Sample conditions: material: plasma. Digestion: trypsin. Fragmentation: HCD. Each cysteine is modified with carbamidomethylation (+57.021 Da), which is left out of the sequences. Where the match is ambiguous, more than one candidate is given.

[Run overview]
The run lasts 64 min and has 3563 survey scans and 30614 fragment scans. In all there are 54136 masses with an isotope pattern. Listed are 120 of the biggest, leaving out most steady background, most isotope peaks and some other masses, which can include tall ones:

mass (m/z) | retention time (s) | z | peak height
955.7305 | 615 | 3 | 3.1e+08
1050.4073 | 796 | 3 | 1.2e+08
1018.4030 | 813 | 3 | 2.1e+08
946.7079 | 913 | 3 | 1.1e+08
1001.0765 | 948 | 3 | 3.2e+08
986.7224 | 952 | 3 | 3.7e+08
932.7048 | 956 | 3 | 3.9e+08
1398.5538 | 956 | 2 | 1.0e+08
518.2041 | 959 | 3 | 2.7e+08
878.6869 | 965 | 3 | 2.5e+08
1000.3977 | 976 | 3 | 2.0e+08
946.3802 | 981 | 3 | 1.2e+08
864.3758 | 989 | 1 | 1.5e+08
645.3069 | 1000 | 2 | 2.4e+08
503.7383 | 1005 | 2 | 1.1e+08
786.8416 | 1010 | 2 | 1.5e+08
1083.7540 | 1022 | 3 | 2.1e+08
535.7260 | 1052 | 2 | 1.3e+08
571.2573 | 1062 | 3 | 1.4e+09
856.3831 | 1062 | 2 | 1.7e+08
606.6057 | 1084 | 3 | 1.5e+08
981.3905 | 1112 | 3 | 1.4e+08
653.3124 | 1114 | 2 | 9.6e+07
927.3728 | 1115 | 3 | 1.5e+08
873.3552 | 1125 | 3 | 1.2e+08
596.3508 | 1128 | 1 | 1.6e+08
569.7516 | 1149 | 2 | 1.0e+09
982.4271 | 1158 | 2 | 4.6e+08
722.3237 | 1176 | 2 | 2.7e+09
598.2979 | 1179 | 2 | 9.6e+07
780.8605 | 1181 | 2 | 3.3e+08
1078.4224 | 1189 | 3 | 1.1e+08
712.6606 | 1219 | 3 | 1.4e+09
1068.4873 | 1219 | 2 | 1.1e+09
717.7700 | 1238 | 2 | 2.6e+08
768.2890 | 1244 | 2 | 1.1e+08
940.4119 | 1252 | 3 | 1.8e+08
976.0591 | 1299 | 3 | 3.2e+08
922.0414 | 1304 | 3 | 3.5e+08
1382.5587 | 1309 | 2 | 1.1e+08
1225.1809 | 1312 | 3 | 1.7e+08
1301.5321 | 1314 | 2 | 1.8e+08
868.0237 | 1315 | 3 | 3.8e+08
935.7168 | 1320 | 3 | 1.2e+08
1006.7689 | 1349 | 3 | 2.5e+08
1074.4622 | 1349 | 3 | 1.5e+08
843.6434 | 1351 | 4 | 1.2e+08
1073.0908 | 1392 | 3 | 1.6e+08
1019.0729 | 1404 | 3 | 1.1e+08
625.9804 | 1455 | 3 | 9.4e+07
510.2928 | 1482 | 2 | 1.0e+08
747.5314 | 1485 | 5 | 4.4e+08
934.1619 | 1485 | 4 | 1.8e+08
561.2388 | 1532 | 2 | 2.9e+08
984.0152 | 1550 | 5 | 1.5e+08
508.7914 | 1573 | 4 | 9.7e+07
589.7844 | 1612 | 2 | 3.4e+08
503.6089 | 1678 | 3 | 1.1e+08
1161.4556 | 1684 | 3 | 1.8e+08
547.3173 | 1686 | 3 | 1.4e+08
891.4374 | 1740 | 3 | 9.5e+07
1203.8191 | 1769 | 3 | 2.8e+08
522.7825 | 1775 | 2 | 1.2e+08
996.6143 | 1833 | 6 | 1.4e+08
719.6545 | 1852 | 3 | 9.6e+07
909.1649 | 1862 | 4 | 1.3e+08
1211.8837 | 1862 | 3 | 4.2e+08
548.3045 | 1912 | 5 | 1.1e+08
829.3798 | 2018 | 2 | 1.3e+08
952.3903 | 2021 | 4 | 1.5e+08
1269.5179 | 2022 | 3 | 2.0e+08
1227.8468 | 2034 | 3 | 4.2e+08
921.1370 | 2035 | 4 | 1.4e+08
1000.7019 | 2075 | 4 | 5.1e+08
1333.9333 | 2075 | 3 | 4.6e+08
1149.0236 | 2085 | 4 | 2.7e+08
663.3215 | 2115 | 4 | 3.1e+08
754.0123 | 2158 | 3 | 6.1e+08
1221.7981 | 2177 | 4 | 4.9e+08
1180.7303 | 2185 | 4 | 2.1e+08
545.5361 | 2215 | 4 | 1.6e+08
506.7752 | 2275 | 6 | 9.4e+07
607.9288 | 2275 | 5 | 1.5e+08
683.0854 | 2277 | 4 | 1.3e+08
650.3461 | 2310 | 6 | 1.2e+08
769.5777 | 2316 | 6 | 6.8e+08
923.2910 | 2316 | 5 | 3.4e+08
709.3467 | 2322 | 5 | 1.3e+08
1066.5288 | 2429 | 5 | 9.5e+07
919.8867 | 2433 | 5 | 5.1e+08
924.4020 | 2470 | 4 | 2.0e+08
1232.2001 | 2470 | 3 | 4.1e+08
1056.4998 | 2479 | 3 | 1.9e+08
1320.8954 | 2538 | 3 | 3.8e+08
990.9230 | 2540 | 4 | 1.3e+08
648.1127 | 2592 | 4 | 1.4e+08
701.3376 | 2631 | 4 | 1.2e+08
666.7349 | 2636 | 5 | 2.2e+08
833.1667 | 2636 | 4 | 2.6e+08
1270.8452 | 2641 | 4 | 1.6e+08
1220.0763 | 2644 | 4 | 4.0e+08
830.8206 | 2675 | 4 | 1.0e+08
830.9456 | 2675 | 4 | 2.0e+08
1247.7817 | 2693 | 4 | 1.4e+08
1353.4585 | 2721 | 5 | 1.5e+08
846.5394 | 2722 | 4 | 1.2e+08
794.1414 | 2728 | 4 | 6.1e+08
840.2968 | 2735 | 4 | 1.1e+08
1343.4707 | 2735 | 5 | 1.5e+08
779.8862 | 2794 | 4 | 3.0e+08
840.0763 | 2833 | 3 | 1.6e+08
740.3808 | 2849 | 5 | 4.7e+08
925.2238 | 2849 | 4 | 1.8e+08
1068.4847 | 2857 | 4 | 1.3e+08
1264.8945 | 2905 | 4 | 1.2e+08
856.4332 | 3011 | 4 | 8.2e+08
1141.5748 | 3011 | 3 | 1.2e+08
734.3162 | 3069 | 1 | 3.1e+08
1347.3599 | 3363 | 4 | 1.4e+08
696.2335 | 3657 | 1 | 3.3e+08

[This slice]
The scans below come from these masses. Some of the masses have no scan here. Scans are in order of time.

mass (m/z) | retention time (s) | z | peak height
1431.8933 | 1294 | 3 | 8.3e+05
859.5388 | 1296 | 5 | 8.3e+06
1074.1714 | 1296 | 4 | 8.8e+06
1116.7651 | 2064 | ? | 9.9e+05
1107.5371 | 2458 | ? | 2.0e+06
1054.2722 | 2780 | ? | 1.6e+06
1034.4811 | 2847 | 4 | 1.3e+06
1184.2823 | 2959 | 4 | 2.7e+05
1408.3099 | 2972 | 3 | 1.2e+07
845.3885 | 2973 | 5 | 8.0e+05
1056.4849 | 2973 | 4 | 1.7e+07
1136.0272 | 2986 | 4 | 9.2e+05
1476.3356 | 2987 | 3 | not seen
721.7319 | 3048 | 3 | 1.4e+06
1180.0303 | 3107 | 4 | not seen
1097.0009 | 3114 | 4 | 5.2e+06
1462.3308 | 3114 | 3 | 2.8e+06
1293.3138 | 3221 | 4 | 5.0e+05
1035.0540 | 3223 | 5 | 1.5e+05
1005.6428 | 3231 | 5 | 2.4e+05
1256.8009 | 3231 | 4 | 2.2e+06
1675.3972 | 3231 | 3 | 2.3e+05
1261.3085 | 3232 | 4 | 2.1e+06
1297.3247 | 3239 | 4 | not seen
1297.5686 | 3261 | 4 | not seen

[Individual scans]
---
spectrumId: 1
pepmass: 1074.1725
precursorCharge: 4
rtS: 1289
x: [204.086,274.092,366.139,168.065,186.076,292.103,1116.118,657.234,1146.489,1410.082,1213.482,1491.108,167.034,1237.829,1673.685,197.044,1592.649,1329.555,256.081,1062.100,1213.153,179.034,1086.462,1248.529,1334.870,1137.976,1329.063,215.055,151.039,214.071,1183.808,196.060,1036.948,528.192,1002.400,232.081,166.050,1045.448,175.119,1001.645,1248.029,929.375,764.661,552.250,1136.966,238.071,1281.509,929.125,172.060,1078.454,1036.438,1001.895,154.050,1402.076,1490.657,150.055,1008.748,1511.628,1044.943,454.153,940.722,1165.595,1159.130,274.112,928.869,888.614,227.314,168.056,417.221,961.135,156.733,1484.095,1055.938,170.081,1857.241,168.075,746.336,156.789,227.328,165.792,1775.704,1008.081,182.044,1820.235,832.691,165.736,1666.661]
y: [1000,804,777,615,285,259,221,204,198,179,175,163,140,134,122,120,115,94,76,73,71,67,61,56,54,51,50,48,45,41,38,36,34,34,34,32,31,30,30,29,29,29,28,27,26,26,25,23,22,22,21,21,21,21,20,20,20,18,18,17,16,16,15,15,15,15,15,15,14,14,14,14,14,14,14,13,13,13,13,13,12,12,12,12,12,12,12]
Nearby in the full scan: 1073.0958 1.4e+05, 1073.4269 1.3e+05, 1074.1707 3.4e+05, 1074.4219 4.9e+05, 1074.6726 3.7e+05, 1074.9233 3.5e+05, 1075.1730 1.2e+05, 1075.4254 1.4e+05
Peptide candidates:
- RHEEGHMLN[+2204.7724]CTCFGQGR (confidence 0.90)
Peaks accounted for:
| m/z | ion |
|---|---|
| 175.119 | y1 |
| 417.221 | y4 |
| 1666.661 | y14 |
| 552.250 | b4 |
| 746.336 | b6 |
| 929.375 | b15^2 |
| 168.065 | HexNAc-2H2O |
| 186.076 | HexNAc-H2O |
| 204.086 | HexNAc |
| 274.092 | NeuAc-H2O |
| 292.103 | NeuAc |
| 366.139 | HexHexNAc |
| 528.192 | Hex2HexNAc |
| 657.234 | HexHexNAcNeuAc |
| 764.661 | Y1^3 |
| 1044.943 | Y0^2 |
| 1146.489 | Y1^2 |
| 1248.029 | Y2^2 |
| 1329.063 | Y3^2 |
| 1410.082 | Y4^2 |
| 1491.108 | Y5^2 |
| 1045.448 | Y0^2+i |
| 1248.529 | Y2^2+i |
| 1329.555 | Y3^2+i |

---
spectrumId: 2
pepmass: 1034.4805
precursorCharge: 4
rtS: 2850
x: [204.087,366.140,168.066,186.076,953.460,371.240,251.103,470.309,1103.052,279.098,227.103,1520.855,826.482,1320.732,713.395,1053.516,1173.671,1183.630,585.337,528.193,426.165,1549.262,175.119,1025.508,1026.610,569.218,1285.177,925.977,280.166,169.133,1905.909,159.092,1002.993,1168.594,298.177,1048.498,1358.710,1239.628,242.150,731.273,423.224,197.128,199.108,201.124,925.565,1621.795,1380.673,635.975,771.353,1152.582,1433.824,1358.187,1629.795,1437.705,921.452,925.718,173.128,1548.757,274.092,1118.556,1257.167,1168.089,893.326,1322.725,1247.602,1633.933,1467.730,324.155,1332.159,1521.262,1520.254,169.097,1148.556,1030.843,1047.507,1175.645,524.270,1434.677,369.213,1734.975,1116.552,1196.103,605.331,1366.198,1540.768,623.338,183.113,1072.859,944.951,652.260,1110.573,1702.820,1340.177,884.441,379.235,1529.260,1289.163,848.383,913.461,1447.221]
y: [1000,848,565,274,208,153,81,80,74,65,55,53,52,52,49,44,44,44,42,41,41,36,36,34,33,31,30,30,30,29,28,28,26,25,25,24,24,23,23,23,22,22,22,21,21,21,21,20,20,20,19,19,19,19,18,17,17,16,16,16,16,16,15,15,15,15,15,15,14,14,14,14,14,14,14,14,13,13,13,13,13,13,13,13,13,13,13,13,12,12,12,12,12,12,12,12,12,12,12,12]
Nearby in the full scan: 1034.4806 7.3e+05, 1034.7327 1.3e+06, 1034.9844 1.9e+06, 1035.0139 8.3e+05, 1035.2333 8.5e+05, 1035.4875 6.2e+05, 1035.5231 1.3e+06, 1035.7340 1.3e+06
Peptide candidates:
- VSNQTLSLFFTVLQDVPVR, glycosylated (about 1972 Da of glycan, composition uncertain) (confidence 0.90)
Peaks accounted for:
| m/z | ion |
|---|---|
| 175.119 | y1 |
| 371.240 | y3 |
| 470.309 | y4 |
| 585.337 | y5 |
| 713.395 | y6 |
| 826.482 | y7 |
| 1026.610 | y9 |
| 1173.671 | y10 |
| 1320.732 | y11 |
| 1433.824 | y12 |
| 1520.855 | y13 |
| 1633.933 | y14 |
| 1734.975 | y15 |
| 169.097 | b2-H2O |
| 168.066 | HexNAc-2H2O |
| 186.076 | HexNAc-H2O |
| 204.087 | HexNAc |
| 366.140 | HexHexNAc |
| 528.193 | Hex2HexNAc |
| 1183.630 | Y1^2 |
| 1285.177 | Y2^2 |
| 1358.187 | Y2+Fuc^2 |
| 1366.198 | Y3^2 |
| 1447.221 | Y4^2 |
| 169.133 | internal VP-CO |
| 173.128 | internal LS-CO |
| 183.113 | internal LS-H2O |
| 197.128 | internal VP |
| 201.124 | internal LS |
| 242.150 | internal LQ |

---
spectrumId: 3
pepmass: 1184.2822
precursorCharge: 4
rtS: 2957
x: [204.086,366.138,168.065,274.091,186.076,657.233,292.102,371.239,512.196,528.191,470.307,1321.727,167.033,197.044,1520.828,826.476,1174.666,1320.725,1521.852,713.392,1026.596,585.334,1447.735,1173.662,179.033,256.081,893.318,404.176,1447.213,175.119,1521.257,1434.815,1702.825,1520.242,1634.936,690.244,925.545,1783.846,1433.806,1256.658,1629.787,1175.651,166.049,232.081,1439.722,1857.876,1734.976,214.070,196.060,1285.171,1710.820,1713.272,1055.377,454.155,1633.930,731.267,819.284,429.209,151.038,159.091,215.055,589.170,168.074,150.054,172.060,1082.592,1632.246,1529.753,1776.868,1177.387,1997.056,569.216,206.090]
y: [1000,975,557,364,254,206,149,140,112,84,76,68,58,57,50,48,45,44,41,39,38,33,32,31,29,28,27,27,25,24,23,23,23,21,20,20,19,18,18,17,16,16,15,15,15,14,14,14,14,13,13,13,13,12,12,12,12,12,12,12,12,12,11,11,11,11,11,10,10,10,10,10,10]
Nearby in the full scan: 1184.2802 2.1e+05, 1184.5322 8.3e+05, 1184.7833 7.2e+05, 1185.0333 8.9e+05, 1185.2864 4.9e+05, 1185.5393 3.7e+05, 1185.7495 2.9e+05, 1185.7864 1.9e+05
Peptide candidates:
- VSNQTLSLFFTVLQDVPVR, glycosylated (about 2571 Da of glycan, composition uncertain) (confidence 0.90)
Peaks accounted for:
| m/z | ion |
|---|---|
| 175.119 | y1 |
| 371.239 | y3 |
| 470.307 | y4 |
| 585.334 | y5 |
| 713.392 | y6 |
| 826.476 | y7 |
| 925.545 | y8 |
| 1026.596 | y9 |
| 1173.662 | y10 |
| 1320.725 | y11 |
| 1433.806 | y12 |
| 1520.828 | y13 |
| 1633.930 | y14 |
| 1734.976 | y15 |
| 429.209 | b4 |
| 168.065 | HexNAc-2H2O |
| 186.076 | HexNAc-H2O |
| 204.086 | HexNAc |
| 274.091 | NeuAc-H2O |
| 292.102 | NeuAc |
| 366.138 | HexHexNAc |
| 512.196 | HexHexNAcFuc |
| 528.191 | Hex2HexNAc |
| 657.233 | HexHexNAcNeuAc |
| 1256.658 | Y1+Fuc^2 |
| 1285.171 | Y2^2 |
| 1447.213 | Y4^2 |
| 1174.666 | y10+i |
| 1321.727 | y11+i |
| 1434.815 | y12+i |
| 1634.936 | y14+i |

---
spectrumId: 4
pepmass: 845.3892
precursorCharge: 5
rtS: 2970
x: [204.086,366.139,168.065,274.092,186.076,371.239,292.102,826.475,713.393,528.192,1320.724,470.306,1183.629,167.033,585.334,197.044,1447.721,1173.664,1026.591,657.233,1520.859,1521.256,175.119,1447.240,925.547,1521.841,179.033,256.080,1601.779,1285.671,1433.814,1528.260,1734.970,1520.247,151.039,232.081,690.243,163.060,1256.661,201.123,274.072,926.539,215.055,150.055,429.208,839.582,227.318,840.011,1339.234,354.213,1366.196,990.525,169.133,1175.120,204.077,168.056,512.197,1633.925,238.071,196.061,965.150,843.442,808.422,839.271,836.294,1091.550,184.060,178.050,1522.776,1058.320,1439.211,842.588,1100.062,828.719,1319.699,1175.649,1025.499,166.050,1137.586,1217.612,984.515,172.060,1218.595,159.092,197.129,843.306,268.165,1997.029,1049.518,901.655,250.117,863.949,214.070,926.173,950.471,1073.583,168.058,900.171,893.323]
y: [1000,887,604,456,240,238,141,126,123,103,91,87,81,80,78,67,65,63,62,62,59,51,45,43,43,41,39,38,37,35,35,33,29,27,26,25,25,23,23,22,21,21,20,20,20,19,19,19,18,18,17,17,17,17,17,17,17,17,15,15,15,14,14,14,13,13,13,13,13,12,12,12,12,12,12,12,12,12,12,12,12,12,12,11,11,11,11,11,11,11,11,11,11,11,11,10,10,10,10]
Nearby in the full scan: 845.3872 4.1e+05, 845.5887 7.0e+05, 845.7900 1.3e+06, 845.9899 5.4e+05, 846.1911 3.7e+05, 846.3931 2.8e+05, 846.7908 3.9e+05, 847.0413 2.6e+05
Peptide candidates:
- VSN[+2059.7349]QTLSLFFTVLQDVPVR (confidence 0.90)
Peaks accounted for:
| m/z | ion |
|---|---|
| 175.119 | y1 |
| 371.239 | y3 |
| 470.306 | y4 |
| 585.334 | y5 |
| 713.393 | y6 |
| 826.475 | y7 |
| 925.547 | y8 |
| 1026.591 | y9 |
| 1173.664 | y10 |
| 1320.724 | y11 |
| 1433.814 | y12 |
| 1520.859 | y13 |
| 1633.925 | y14 |
| 1734.970 | y15 |
| 429.208 | b4 |
| 990.525 | b9 |
| 1137.586 | b10 |
| 354.213 | y3-NH3 |
| 1319.699 | b12-H2O |
| 168.065 | HexNAc-2H2O |
| 186.076 | HexNAc-H2O |
| 204.086 | HexNAc |
| 274.092 | NeuAc-H2O |
| 292.102 | NeuAc |
| 366.139 | HexHexNAc |
| 512.197 | HexHexNAcFuc |
| 528.192 | Hex2HexNAc |
| 657.233 | HexHexNAcNeuAc |
| 965.150 | Y4^3 |
| 1183.629 | Y1^2 |
| 1256.661 | Y1+Fuc^2 |
| 1366.196 | Y3^2 |
| 1528.260 | Y5^2 |
| 169.133 | internal VP-CO |
| 197.129 | internal VP |
| 201.123 | internal LS |

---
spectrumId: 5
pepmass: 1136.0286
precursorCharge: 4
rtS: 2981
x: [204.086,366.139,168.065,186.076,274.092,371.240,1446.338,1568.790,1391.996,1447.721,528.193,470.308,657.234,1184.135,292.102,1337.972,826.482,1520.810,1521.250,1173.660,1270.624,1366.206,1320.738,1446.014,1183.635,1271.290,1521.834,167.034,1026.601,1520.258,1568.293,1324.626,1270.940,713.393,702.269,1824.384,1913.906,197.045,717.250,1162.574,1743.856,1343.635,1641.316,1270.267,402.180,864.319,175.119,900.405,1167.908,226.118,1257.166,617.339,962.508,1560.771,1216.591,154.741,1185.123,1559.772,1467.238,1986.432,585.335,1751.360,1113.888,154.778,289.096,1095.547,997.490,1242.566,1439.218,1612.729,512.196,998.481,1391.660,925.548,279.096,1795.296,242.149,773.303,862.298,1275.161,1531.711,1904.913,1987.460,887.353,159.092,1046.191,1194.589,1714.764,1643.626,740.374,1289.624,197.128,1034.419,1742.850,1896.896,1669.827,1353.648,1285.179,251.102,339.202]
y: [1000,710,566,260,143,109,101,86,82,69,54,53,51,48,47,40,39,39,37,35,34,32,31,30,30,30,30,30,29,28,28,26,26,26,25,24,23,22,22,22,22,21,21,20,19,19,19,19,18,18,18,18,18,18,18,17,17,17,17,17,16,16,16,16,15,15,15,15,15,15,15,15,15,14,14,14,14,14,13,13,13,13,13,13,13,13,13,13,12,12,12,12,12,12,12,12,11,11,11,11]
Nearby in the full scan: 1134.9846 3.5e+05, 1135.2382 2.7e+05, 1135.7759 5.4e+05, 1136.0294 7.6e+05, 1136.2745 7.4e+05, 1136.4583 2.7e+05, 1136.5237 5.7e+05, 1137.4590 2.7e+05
Peptide candidates:
- VSNQTLSLFFTVLQDVPVR carrying about 2378 Da of N-glycan of unsettled composition (confidence 0.90)
Peaks accounted for:
| m/z | ion |
|---|---|
| 175.119 | y1 |
| 371.240 | y3 |
| 470.308 | y4 |
| 585.335 | y5 |
| 713.393 | y6 |
| 826.482 | y7 |
| 925.548 | y8 |
| 1026.601 | y9 |
| 1173.660 | y10 |
| 1320.738 | y11 |
| 168.065 | HexNAc-2H2O |
| 186.076 | HexNAc-H2O |
| 204.086 | HexNAc |
| 366.139 | HexHexNAc |
| 512.196 | HexHexNAcFuc |
| 528.193 | Hex2HexNAc |
| 1183.635 | Y1^2 |
| 1285.179 | Y2^2 |
| 1366.206 | Y3^2 |
| 197.128 | internal VP |
| 242.149 | internal LQ |
| 1184.135 | Y1^2+i |

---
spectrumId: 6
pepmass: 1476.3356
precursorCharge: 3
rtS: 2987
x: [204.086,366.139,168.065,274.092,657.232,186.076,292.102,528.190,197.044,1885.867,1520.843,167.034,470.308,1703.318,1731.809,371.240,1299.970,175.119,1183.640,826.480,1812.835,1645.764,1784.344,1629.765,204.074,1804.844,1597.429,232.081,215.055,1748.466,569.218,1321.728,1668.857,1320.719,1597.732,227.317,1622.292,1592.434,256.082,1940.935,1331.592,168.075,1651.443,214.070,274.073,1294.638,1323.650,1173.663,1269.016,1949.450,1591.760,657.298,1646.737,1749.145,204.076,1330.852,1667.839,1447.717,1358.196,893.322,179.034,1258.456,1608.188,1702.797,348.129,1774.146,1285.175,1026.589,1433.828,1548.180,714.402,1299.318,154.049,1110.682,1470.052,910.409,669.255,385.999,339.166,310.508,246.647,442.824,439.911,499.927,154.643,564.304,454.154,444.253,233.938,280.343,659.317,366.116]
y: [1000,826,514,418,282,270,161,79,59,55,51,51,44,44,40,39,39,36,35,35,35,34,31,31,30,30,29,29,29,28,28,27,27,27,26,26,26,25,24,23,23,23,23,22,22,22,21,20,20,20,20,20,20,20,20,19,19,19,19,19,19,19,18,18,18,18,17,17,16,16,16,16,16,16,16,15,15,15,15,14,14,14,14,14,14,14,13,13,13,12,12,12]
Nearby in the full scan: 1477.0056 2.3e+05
Peptide candidates:
- VSNQTLSLFFTVLQDVPVR, glycosylated (about 2264 Da of glycan, composition uncertain) (confidence 0.90)
Peaks accounted for:
| m/z | ion |
|---|---|
| 175.119 | y1 |
| 371.240 | y3 |
| 470.308 | y4 |
| 826.480 | y7 |
| 1026.589 | y9 |
| 1173.663 | y10 |
| 1320.719 | y11 |
| 1433.828 | y12 |
| 1520.843 | y13 |
| 168.065 | HexNAc-2H2O |
| 186.076 | HexNAc-H2O |
| 204.086 | HexNAc |
| 366.139 | HexHexNAc |
| 528.190 | Hex2HexNAc |
| 1183.640 | Y1^2 |
| 1285.175 | Y2^2 |
| 1358.196 | Y2+Fuc^2 |
| 1321.728 | y11+i |

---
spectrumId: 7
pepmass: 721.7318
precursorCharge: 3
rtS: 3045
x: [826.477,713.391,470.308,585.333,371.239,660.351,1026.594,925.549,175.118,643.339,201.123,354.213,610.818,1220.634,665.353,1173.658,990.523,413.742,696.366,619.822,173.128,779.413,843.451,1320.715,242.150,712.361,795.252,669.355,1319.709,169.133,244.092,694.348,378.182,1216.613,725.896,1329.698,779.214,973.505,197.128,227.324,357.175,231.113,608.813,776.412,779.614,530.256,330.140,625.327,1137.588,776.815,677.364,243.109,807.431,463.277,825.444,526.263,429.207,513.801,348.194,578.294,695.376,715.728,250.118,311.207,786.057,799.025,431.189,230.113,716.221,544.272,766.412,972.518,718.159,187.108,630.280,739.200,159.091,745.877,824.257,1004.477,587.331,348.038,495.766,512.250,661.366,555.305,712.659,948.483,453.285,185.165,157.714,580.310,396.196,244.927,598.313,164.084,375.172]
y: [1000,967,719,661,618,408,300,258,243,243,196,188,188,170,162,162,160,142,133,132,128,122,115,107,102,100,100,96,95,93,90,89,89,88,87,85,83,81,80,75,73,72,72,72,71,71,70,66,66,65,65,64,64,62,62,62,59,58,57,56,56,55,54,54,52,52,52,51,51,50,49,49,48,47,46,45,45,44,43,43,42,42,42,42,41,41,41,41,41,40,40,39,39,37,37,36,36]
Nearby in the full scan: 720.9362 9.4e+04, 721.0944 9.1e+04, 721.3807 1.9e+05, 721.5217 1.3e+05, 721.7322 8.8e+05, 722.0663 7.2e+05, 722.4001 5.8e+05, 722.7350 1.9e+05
Peptide candidates:
- VSNQTLSLFFTVLQDVPVR (confidence 0.99)
Peaks accounted for:
| m/z | ion |
|---|---|
| 175.118 | y1 |
| 371.239 | y3 |
| 470.308 | y4 |
| 585.333 | y5 |
| 713.391 | y6 |
| 826.477 | y7 |
| 413.742 | y7^2 |
| 925.549 | y8 |
| 463.277 | y8^2 |
| 1026.594 | y9 |
| 513.801 | y9^2 |
| 1173.658 | y10 |
| 587.331 | y10^2 |
| 1320.715 | y11 |
| 187.108 | b2 |
| 429.207 | b4 |
| 530.256 | b5 |
| 643.339 | b6 |
| 843.451 | b8 |
| 990.523 | b9 |
| 1137.588 | b10 |
| 354.213 | y3-NH3 |
| 453.285 | y4-NH3 |
| 695.376 | y6-H2O |
| 696.366 | y6-NH3 |
| 348.194 | y6-H2O^2 |
| 512.250 | b5-H2O |
| 625.327 | b6-H2O |
| 712.361 | b7-H2O |
| 825.444 | b8-H2O |
| 972.518 | b9-H2O |
| 973.505 | b9-NH3 |
| 1220.634 | b11-H2O |
| 1319.709 | b12-H2O |
| 715.728 | prec-H2O^3 |
| 169.133 | internal VP-CO |
| 173.128 | internal LS-CO |
| 197.128 | internal VP |
| 201.123 | internal LS |
| 230.113 | internal QT |
| 242.150 | internal LQ |
| 243.109 | internal NQ |
| 244.092 | internal QD |
| 330.140 | internal SNQ |
| 357.175 | internal LQD |
| 431.189 | internal SNQT |

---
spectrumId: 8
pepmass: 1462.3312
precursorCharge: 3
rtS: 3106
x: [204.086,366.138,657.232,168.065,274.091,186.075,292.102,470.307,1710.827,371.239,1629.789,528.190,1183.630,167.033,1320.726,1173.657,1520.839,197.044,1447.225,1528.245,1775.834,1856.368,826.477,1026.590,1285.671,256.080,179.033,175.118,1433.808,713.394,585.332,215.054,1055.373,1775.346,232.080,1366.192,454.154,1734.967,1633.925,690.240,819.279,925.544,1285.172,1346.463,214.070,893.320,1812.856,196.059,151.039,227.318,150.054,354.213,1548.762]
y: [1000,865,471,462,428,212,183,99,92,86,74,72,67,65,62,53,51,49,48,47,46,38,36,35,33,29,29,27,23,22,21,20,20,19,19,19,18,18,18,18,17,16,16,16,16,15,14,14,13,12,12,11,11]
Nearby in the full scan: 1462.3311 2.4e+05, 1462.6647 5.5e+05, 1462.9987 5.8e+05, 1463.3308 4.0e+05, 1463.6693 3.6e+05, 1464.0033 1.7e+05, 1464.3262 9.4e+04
Peptide candidates:
- VSNQTLSLFFTVLQDVPVR plus an N-glycan near 2222 Da; its composition is open (confidence 0.90)
Peaks accounted for:
| m/z | ion |
|---|---|
| 175.118 | y1 |
| 371.239 | y3 |
| 470.307 | y4 |
| 585.332 | y5 |
| 713.394 | y6 |
| 826.477 | y7 |
| 925.544 | y8 |
| 1026.590 | y9 |
| 1173.657 | y10 |
| 1320.726 | y11 |
| 1433.808 | y12 |
| 1520.839 | y13 |
| 1633.925 | y14 |
| 1734.967 | y15 |
| 354.213 | y3-NH3 |
| 168.065 | HexNAc-2H2O |
| 186.075 | HexNAc-H2O |
| 204.086 | HexNAc |
| 274.091 | NeuAc-H2O |
| 292.102 | NeuAc |
| 366.138 | HexHexNAc |
| 528.190 | Hex2HexNAc |
| 657.232 | HexHexNAcNeuAc |
| 1183.630 | Y1^2 |
| 1285.172 | Y2^2 |
| 1366.192 | Y3^2 |
| 1447.225 | Y4^2 |
| 1528.245 | Y5^2 |
| 1285.671 | Y2^2+i |

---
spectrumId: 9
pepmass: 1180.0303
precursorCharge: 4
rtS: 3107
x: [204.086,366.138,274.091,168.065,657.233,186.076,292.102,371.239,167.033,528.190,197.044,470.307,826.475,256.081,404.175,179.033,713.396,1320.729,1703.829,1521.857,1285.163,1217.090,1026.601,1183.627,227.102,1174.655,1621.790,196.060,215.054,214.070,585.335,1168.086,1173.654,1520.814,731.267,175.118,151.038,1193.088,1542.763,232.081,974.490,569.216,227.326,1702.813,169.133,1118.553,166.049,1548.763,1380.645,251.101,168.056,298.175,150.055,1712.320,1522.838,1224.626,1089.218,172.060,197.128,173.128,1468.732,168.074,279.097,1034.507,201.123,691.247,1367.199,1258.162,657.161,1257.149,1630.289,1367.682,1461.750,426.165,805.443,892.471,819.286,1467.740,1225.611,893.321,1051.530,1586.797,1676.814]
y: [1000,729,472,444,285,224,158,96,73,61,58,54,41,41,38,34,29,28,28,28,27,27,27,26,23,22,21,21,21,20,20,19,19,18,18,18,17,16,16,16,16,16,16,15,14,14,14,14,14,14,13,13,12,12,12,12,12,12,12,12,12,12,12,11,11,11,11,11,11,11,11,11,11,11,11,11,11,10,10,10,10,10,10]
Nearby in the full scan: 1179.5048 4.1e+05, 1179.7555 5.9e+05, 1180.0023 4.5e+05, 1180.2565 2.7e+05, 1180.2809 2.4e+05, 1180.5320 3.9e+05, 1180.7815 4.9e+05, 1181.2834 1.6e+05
Peptide candidates:
- VSNQTLSLFFTVLQDVPVR plus an N-glycan near 2554 Da; its composition is open (confidence 0.90)
Peaks accounted for:
| m/z | ion |
|---|---|
| 175.118 | y1 |
| 371.239 | y3 |
| 470.307 | y4 |
| 585.335 | y5 |
| 713.396 | y6 |
| 826.475 | y7 |
| 1026.601 | y9 |
| 1173.654 | y10 |
| 1320.729 | y11 |
| 168.065 | HexNAc-2H2O |
| 186.076 | HexNAc-H2O |
| 204.086 | HexNAc |
| 274.091 | NeuAc-H2O |
| 292.102 | NeuAc |
| 366.138 | HexHexNAc |
| 528.190 | Hex2HexNAc |
| 657.233 | HexHexNAcNeuAc |
| 1183.627 | Y1^2 |
| 1285.163 | Y2^2 |
| 169.133 | internal VP-CO |
| 173.128 | internal LS-CO |
| 197.128 | internal VP |
| 201.123 | internal LS |
| 1174.655 | y10+i |

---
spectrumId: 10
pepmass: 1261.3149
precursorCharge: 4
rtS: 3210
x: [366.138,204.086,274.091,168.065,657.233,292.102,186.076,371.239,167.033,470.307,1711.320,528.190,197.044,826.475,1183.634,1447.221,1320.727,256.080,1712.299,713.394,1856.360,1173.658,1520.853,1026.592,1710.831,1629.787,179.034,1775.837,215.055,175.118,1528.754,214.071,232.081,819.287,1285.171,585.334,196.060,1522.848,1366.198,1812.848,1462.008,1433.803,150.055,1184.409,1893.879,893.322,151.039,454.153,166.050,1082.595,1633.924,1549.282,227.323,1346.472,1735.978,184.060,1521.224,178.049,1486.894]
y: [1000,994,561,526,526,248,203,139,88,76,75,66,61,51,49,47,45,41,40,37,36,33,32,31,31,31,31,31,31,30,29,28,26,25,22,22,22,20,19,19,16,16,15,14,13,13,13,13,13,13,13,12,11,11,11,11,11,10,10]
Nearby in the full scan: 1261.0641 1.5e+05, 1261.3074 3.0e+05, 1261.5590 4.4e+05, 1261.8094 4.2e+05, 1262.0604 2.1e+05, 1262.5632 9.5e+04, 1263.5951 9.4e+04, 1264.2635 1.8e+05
Peptide candidates:
- VSNQTLSLFFTVLQDVPVR, glycosylated (about 2879 Da of glycan, composition uncertain) (confidence 0.90)
Peaks accounted for:
| m/z | ion |
|---|---|
| 175.118 | y1 |
| 371.239 | y3 |
| 470.307 | y4 |
| 585.334 | y5 |
| 713.394 | y6 |
| 826.475 | y7 |
| 1026.592 | y9 |
| 1173.658 | y10 |
| 1320.727 | y11 |
| 1433.803 | y12 |
| 1520.853 | y13 |
| 1633.924 | y14 |
| 168.065 | HexNAc-2H2O |
| 186.076 | HexNAc-H2O |
| 204.086 | HexNAc |
| 274.091 | NeuAc-H2O |
| 292.102 | NeuAc |
| 366.138 | HexHexNAc |
| 528.190 | Hex2HexNAc |
| 657.233 | HexHexNAcNeuAc |
| 1183.634 | Y1^2 |
| 1285.171 | Y2^2 |
| 1366.198 | Y3^2 |
| 1447.221 | Y4^2 |

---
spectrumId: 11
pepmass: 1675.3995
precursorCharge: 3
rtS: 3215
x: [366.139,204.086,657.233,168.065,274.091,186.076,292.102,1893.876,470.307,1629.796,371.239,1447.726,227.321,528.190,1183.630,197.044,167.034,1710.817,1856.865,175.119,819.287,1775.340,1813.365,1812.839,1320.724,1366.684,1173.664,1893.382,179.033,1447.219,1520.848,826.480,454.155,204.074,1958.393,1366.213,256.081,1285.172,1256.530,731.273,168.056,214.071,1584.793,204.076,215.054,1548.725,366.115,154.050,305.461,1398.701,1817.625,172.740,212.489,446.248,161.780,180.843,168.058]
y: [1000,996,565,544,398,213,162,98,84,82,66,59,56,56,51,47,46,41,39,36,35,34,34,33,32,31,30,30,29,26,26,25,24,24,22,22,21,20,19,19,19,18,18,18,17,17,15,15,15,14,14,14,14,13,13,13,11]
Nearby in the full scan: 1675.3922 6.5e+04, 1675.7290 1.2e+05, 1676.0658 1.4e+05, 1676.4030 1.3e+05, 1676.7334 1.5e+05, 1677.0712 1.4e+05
Peptide candidates:
- VSN[+2861.0001]QTLSLFFTVLQDVPVR (confidence 0.90)
Peaks accounted for:
| m/z | ion |
|---|---|
| 175.119 | y1 |
| 371.239 | y3 |
| 470.307 | y4 |
| 826.480 | y7 |
| 1173.664 | y10 |
| 1320.724 | y11 |
| 1520.848 | y13 |
| 168.065 | HexNAc-2H2O |
| 186.076 | HexNAc-H2O |
| 204.086 | HexNAc |
| 274.091 | NeuAc-H2O |
| 292.102 | NeuAc |
| 366.139 | HexHexNAc |
| 528.190 | Hex2HexNAc |
| 657.233 | HexHexNAcNeuAc |
| 1183.630 | Y1^2 |
| 1285.172 | Y2^2 |
| 1366.213 | Y3^2 |
| 1447.219 | Y4^2 |
| 1447.726 | Y4^2+i |

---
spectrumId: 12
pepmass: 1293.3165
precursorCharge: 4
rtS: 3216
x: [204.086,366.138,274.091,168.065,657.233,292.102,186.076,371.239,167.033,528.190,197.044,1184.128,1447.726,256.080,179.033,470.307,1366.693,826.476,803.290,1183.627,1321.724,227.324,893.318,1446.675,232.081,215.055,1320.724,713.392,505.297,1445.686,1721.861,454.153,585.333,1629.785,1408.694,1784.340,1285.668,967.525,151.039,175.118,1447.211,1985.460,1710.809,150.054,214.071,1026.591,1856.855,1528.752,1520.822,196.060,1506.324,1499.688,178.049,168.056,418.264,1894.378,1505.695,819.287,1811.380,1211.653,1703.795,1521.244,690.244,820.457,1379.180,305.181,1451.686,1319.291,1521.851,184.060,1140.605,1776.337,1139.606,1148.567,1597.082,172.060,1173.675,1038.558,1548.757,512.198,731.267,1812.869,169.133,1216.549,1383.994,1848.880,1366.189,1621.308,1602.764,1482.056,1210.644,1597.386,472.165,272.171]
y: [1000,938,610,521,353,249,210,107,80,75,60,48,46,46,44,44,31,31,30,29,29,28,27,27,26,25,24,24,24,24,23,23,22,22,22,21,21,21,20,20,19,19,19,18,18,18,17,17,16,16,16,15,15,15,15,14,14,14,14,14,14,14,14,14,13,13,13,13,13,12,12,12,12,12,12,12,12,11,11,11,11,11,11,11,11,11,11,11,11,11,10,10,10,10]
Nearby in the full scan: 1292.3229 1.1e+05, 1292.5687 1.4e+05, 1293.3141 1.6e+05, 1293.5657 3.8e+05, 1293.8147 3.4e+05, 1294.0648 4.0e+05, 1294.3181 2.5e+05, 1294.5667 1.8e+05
Peptide candidates:
- VSN[+3007.0580]QTLSLFFTVLQDVPVR (confidence 0.90)
Peaks accounted for:
| m/z | ion |
|---|---|
| 175.118 | y1 |
| 371.239 | y3 |
| 470.307 | y4 |
| 585.333 | y5 |
| 713.392 | y6 |
| 826.476 | y7 |
| 1026.591 | y9 |
| 1320.724 | y11 |
| 168.065 | HexNAc-2H2O |
| 186.076 | HexNAc-H2O |
| 204.086 | HexNAc |
| 274.091 | NeuAc-H2O |
| 292.102 | NeuAc |
| 366.138 | HexHexNAc |
| 512.198 | HexHexNAcFuc |
| 528.190 | Hex2HexNAc |
| 657.233 | HexHexNAcNeuAc |
| 1183.627 | Y1^2 |
| 1366.189 | Y3^2 |
| 1447.211 | Y4^2 |
| 1184.128 | Y1^2+i |
| 1321.724 | y11+i |
| 1366.693 | Y3^2+i |

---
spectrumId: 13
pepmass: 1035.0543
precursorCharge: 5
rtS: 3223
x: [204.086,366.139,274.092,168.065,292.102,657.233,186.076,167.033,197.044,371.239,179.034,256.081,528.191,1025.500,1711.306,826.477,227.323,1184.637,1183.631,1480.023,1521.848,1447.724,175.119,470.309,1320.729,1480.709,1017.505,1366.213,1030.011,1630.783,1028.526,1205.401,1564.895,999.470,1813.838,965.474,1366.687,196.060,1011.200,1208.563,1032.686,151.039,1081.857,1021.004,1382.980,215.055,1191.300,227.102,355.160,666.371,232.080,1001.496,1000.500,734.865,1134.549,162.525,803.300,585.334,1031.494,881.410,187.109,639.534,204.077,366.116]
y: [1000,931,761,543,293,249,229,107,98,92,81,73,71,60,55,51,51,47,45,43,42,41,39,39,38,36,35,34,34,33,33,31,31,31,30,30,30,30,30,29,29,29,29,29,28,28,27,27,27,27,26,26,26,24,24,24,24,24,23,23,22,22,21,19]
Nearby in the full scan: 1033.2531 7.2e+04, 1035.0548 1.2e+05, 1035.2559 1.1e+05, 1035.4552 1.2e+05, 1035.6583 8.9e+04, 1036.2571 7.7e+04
Peptide candidates: unassigned

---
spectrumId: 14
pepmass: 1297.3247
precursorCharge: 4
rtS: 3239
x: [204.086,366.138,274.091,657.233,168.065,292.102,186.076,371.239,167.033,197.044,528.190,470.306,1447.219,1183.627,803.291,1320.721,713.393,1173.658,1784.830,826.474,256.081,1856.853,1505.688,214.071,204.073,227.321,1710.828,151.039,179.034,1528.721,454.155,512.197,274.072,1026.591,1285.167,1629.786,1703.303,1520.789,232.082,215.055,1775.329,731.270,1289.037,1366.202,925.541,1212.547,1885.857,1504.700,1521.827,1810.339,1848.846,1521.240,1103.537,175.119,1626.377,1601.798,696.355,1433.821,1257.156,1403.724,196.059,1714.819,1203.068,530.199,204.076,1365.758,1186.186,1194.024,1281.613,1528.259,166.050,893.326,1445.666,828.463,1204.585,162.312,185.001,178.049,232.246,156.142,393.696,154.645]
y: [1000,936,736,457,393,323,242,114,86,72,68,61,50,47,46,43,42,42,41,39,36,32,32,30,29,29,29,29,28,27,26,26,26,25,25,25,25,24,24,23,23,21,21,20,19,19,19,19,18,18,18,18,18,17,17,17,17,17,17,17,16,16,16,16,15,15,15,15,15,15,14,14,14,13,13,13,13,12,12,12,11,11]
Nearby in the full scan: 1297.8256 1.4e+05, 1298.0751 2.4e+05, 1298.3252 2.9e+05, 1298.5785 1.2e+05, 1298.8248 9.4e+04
Peptide candidates:
- VSNQTLSLFFTVLQDVPVR, glycosylated (about 3023 Da of glycan, composition uncertain) (confidence 0.90)
Peaks accounted for:
| m/z | ion |
|---|---|
| 175.119 | y1 |
| 371.239 | y3 |
| 470.306 | y4 |
| 713.393 | y6 |
| 826.474 | y7 |
| 925.541 | y8 |
| 1026.591 | y9 |
| 1173.658 | y10 |
| 1320.721 | y11 |
| 1433.821 | y12 |
| 696.355 | y6-NH3 |
| 168.065 | HexNAc-2H2O |
| 186.076 | HexNAc-H2O |
| 204.086 | HexNAc |
| 274.091 | NeuAc-H2O |
| 292.102 | NeuAc |
| 366.138 | HexHexNAc |
| 528.190 | Hex2HexNAc |
| 657.233 | HexHexNAcNeuAc |
| 1183.627 | Y1^2 |
| 1285.167 | Y2^2 |
| 1366.202 | Y3^2 |
| 1447.219 | Y4^2 |
| 1528.259 | Y5^2 |

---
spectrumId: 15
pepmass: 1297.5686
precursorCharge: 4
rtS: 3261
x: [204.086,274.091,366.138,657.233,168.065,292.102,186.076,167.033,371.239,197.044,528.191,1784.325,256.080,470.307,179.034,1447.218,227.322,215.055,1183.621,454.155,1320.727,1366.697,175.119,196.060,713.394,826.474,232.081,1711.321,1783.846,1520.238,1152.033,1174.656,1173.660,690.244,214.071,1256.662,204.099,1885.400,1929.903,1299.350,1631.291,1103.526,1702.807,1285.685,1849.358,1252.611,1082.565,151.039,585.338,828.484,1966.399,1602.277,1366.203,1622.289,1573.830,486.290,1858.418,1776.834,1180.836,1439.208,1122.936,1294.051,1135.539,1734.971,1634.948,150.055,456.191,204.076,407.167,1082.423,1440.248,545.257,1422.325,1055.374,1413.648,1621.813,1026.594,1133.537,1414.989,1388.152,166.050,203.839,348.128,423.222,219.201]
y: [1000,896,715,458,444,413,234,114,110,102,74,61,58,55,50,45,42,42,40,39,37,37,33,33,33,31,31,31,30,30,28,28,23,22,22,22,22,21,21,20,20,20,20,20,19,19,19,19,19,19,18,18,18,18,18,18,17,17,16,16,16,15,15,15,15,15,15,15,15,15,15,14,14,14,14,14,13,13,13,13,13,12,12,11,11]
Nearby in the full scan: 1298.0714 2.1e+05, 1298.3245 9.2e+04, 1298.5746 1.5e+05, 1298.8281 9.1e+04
Peptide candidates:
- VSNQTLSLFFTVLQDVPVR, glycosylated (about 3024 Da of glycan, composition uncertain) (confidence 0.90)
Peaks accounted for:
| m/z | ion |
|---|---|
| 175.119 | y1 |
| 371.239 | y3 |
| 470.307 | y4 |
| 585.338 | y5 |
| 713.394 | y6 |
| 826.474 | y7 |
| 1026.594 | y9 |
| 1173.660 | y10 |
| 1320.727 | y11 |
| 1734.971 | y15 |
| 168.065 | HexNAc-2H2O |
| 186.076 | HexNAc-H2O |
| 204.086 | HexNAc |
| 274.091 | NeuAc-H2O |
| 292.102 | NeuAc |
| 366.138 | HexHexNAc |
| 528.191 | Hex2HexNAc |
| 657.233 | HexHexNAcNeuAc |
| 1183.621 | Y1^2 |
| 1256.662 | Y1+Fuc^2 |
| 1366.203 | Y3^2 |
| 1447.218 | Y4^2 |
| 1174.656 | y10+i |
| 1366.697 | Y3^2+i |

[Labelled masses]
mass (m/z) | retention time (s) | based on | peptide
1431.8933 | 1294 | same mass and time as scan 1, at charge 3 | RHEEGHMLN[+2204.7724]CTCFGQGR
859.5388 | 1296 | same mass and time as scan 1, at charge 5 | RHEEGHMLN[+2204.7724]CTCFGQGR
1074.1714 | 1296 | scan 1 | RHEEGHMLN[+2204.7724]CTCFGQGR
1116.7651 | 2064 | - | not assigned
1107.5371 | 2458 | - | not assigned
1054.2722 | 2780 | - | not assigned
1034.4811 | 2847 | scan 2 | VSNQTLSLFFTVLQDVPVR carrying about 1972 Da of N-glycan of unsettled composition
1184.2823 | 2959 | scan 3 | VSNQTLSLFFTVLQDVPVR plus an N-glycan near 2571 Da; its composition is open
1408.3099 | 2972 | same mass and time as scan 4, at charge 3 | VSN[+2059.7349]QTLSLFFTVLQDVPVR
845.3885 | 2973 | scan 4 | VSN[+2059.7349]QTLSLFFTVLQDVPVR
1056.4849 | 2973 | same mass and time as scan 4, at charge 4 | VSN[+2059.7349]QTLSLFFTVLQDVPVR
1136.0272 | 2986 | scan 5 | VSNQTLSLFFTVLQDVPVR, glycosylated (about 2378 Da of glycan, composition uncertain)
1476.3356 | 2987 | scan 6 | VSNQTLSLFFTVLQDVPVR with an N-glycan of about 2264 Da, composition not settled
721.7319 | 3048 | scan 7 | VSNQTLSLFFTVLQDVPVR
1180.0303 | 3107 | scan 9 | VSNQTLSLFFTVLQDVPVR with an N-glycan of about 2554 Da, composition not settled
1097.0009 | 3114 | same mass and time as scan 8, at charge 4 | VSNQTLSLFFTVLQDVPVR carrying about 2222 Da of N-glycan of unsettled composition
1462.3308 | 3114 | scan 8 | VSNQTLSLFFTVLQDVPVR with an N-glycan of about 2222 Da, composition not settled
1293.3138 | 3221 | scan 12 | VSN[+3007.0580]QTLSLFFTVLQDVPVR
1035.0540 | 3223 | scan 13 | not assigned
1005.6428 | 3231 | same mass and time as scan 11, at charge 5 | VSN[+2861.0001]QTLSLFFTVLQDVPVR
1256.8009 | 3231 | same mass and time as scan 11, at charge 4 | VSN[+2861.0001]QTLSLFFTVLQDVPVR
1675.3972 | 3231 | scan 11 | VSN[+2861.0001]QTLSLFFTVLQDVPVR
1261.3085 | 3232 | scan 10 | VSNQTLSLFFTVLQDVPVR with an N-glycan of about 2879 Da, composition not settled
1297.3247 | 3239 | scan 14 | VSNQTLSLFFTVLQDVPVR carrying about 3023 Da of N-glycan of unsettled composition
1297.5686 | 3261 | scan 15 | VSNQTLSLFFTVLQDVPVR plus an N-glycan near 3024 Da; its composition is open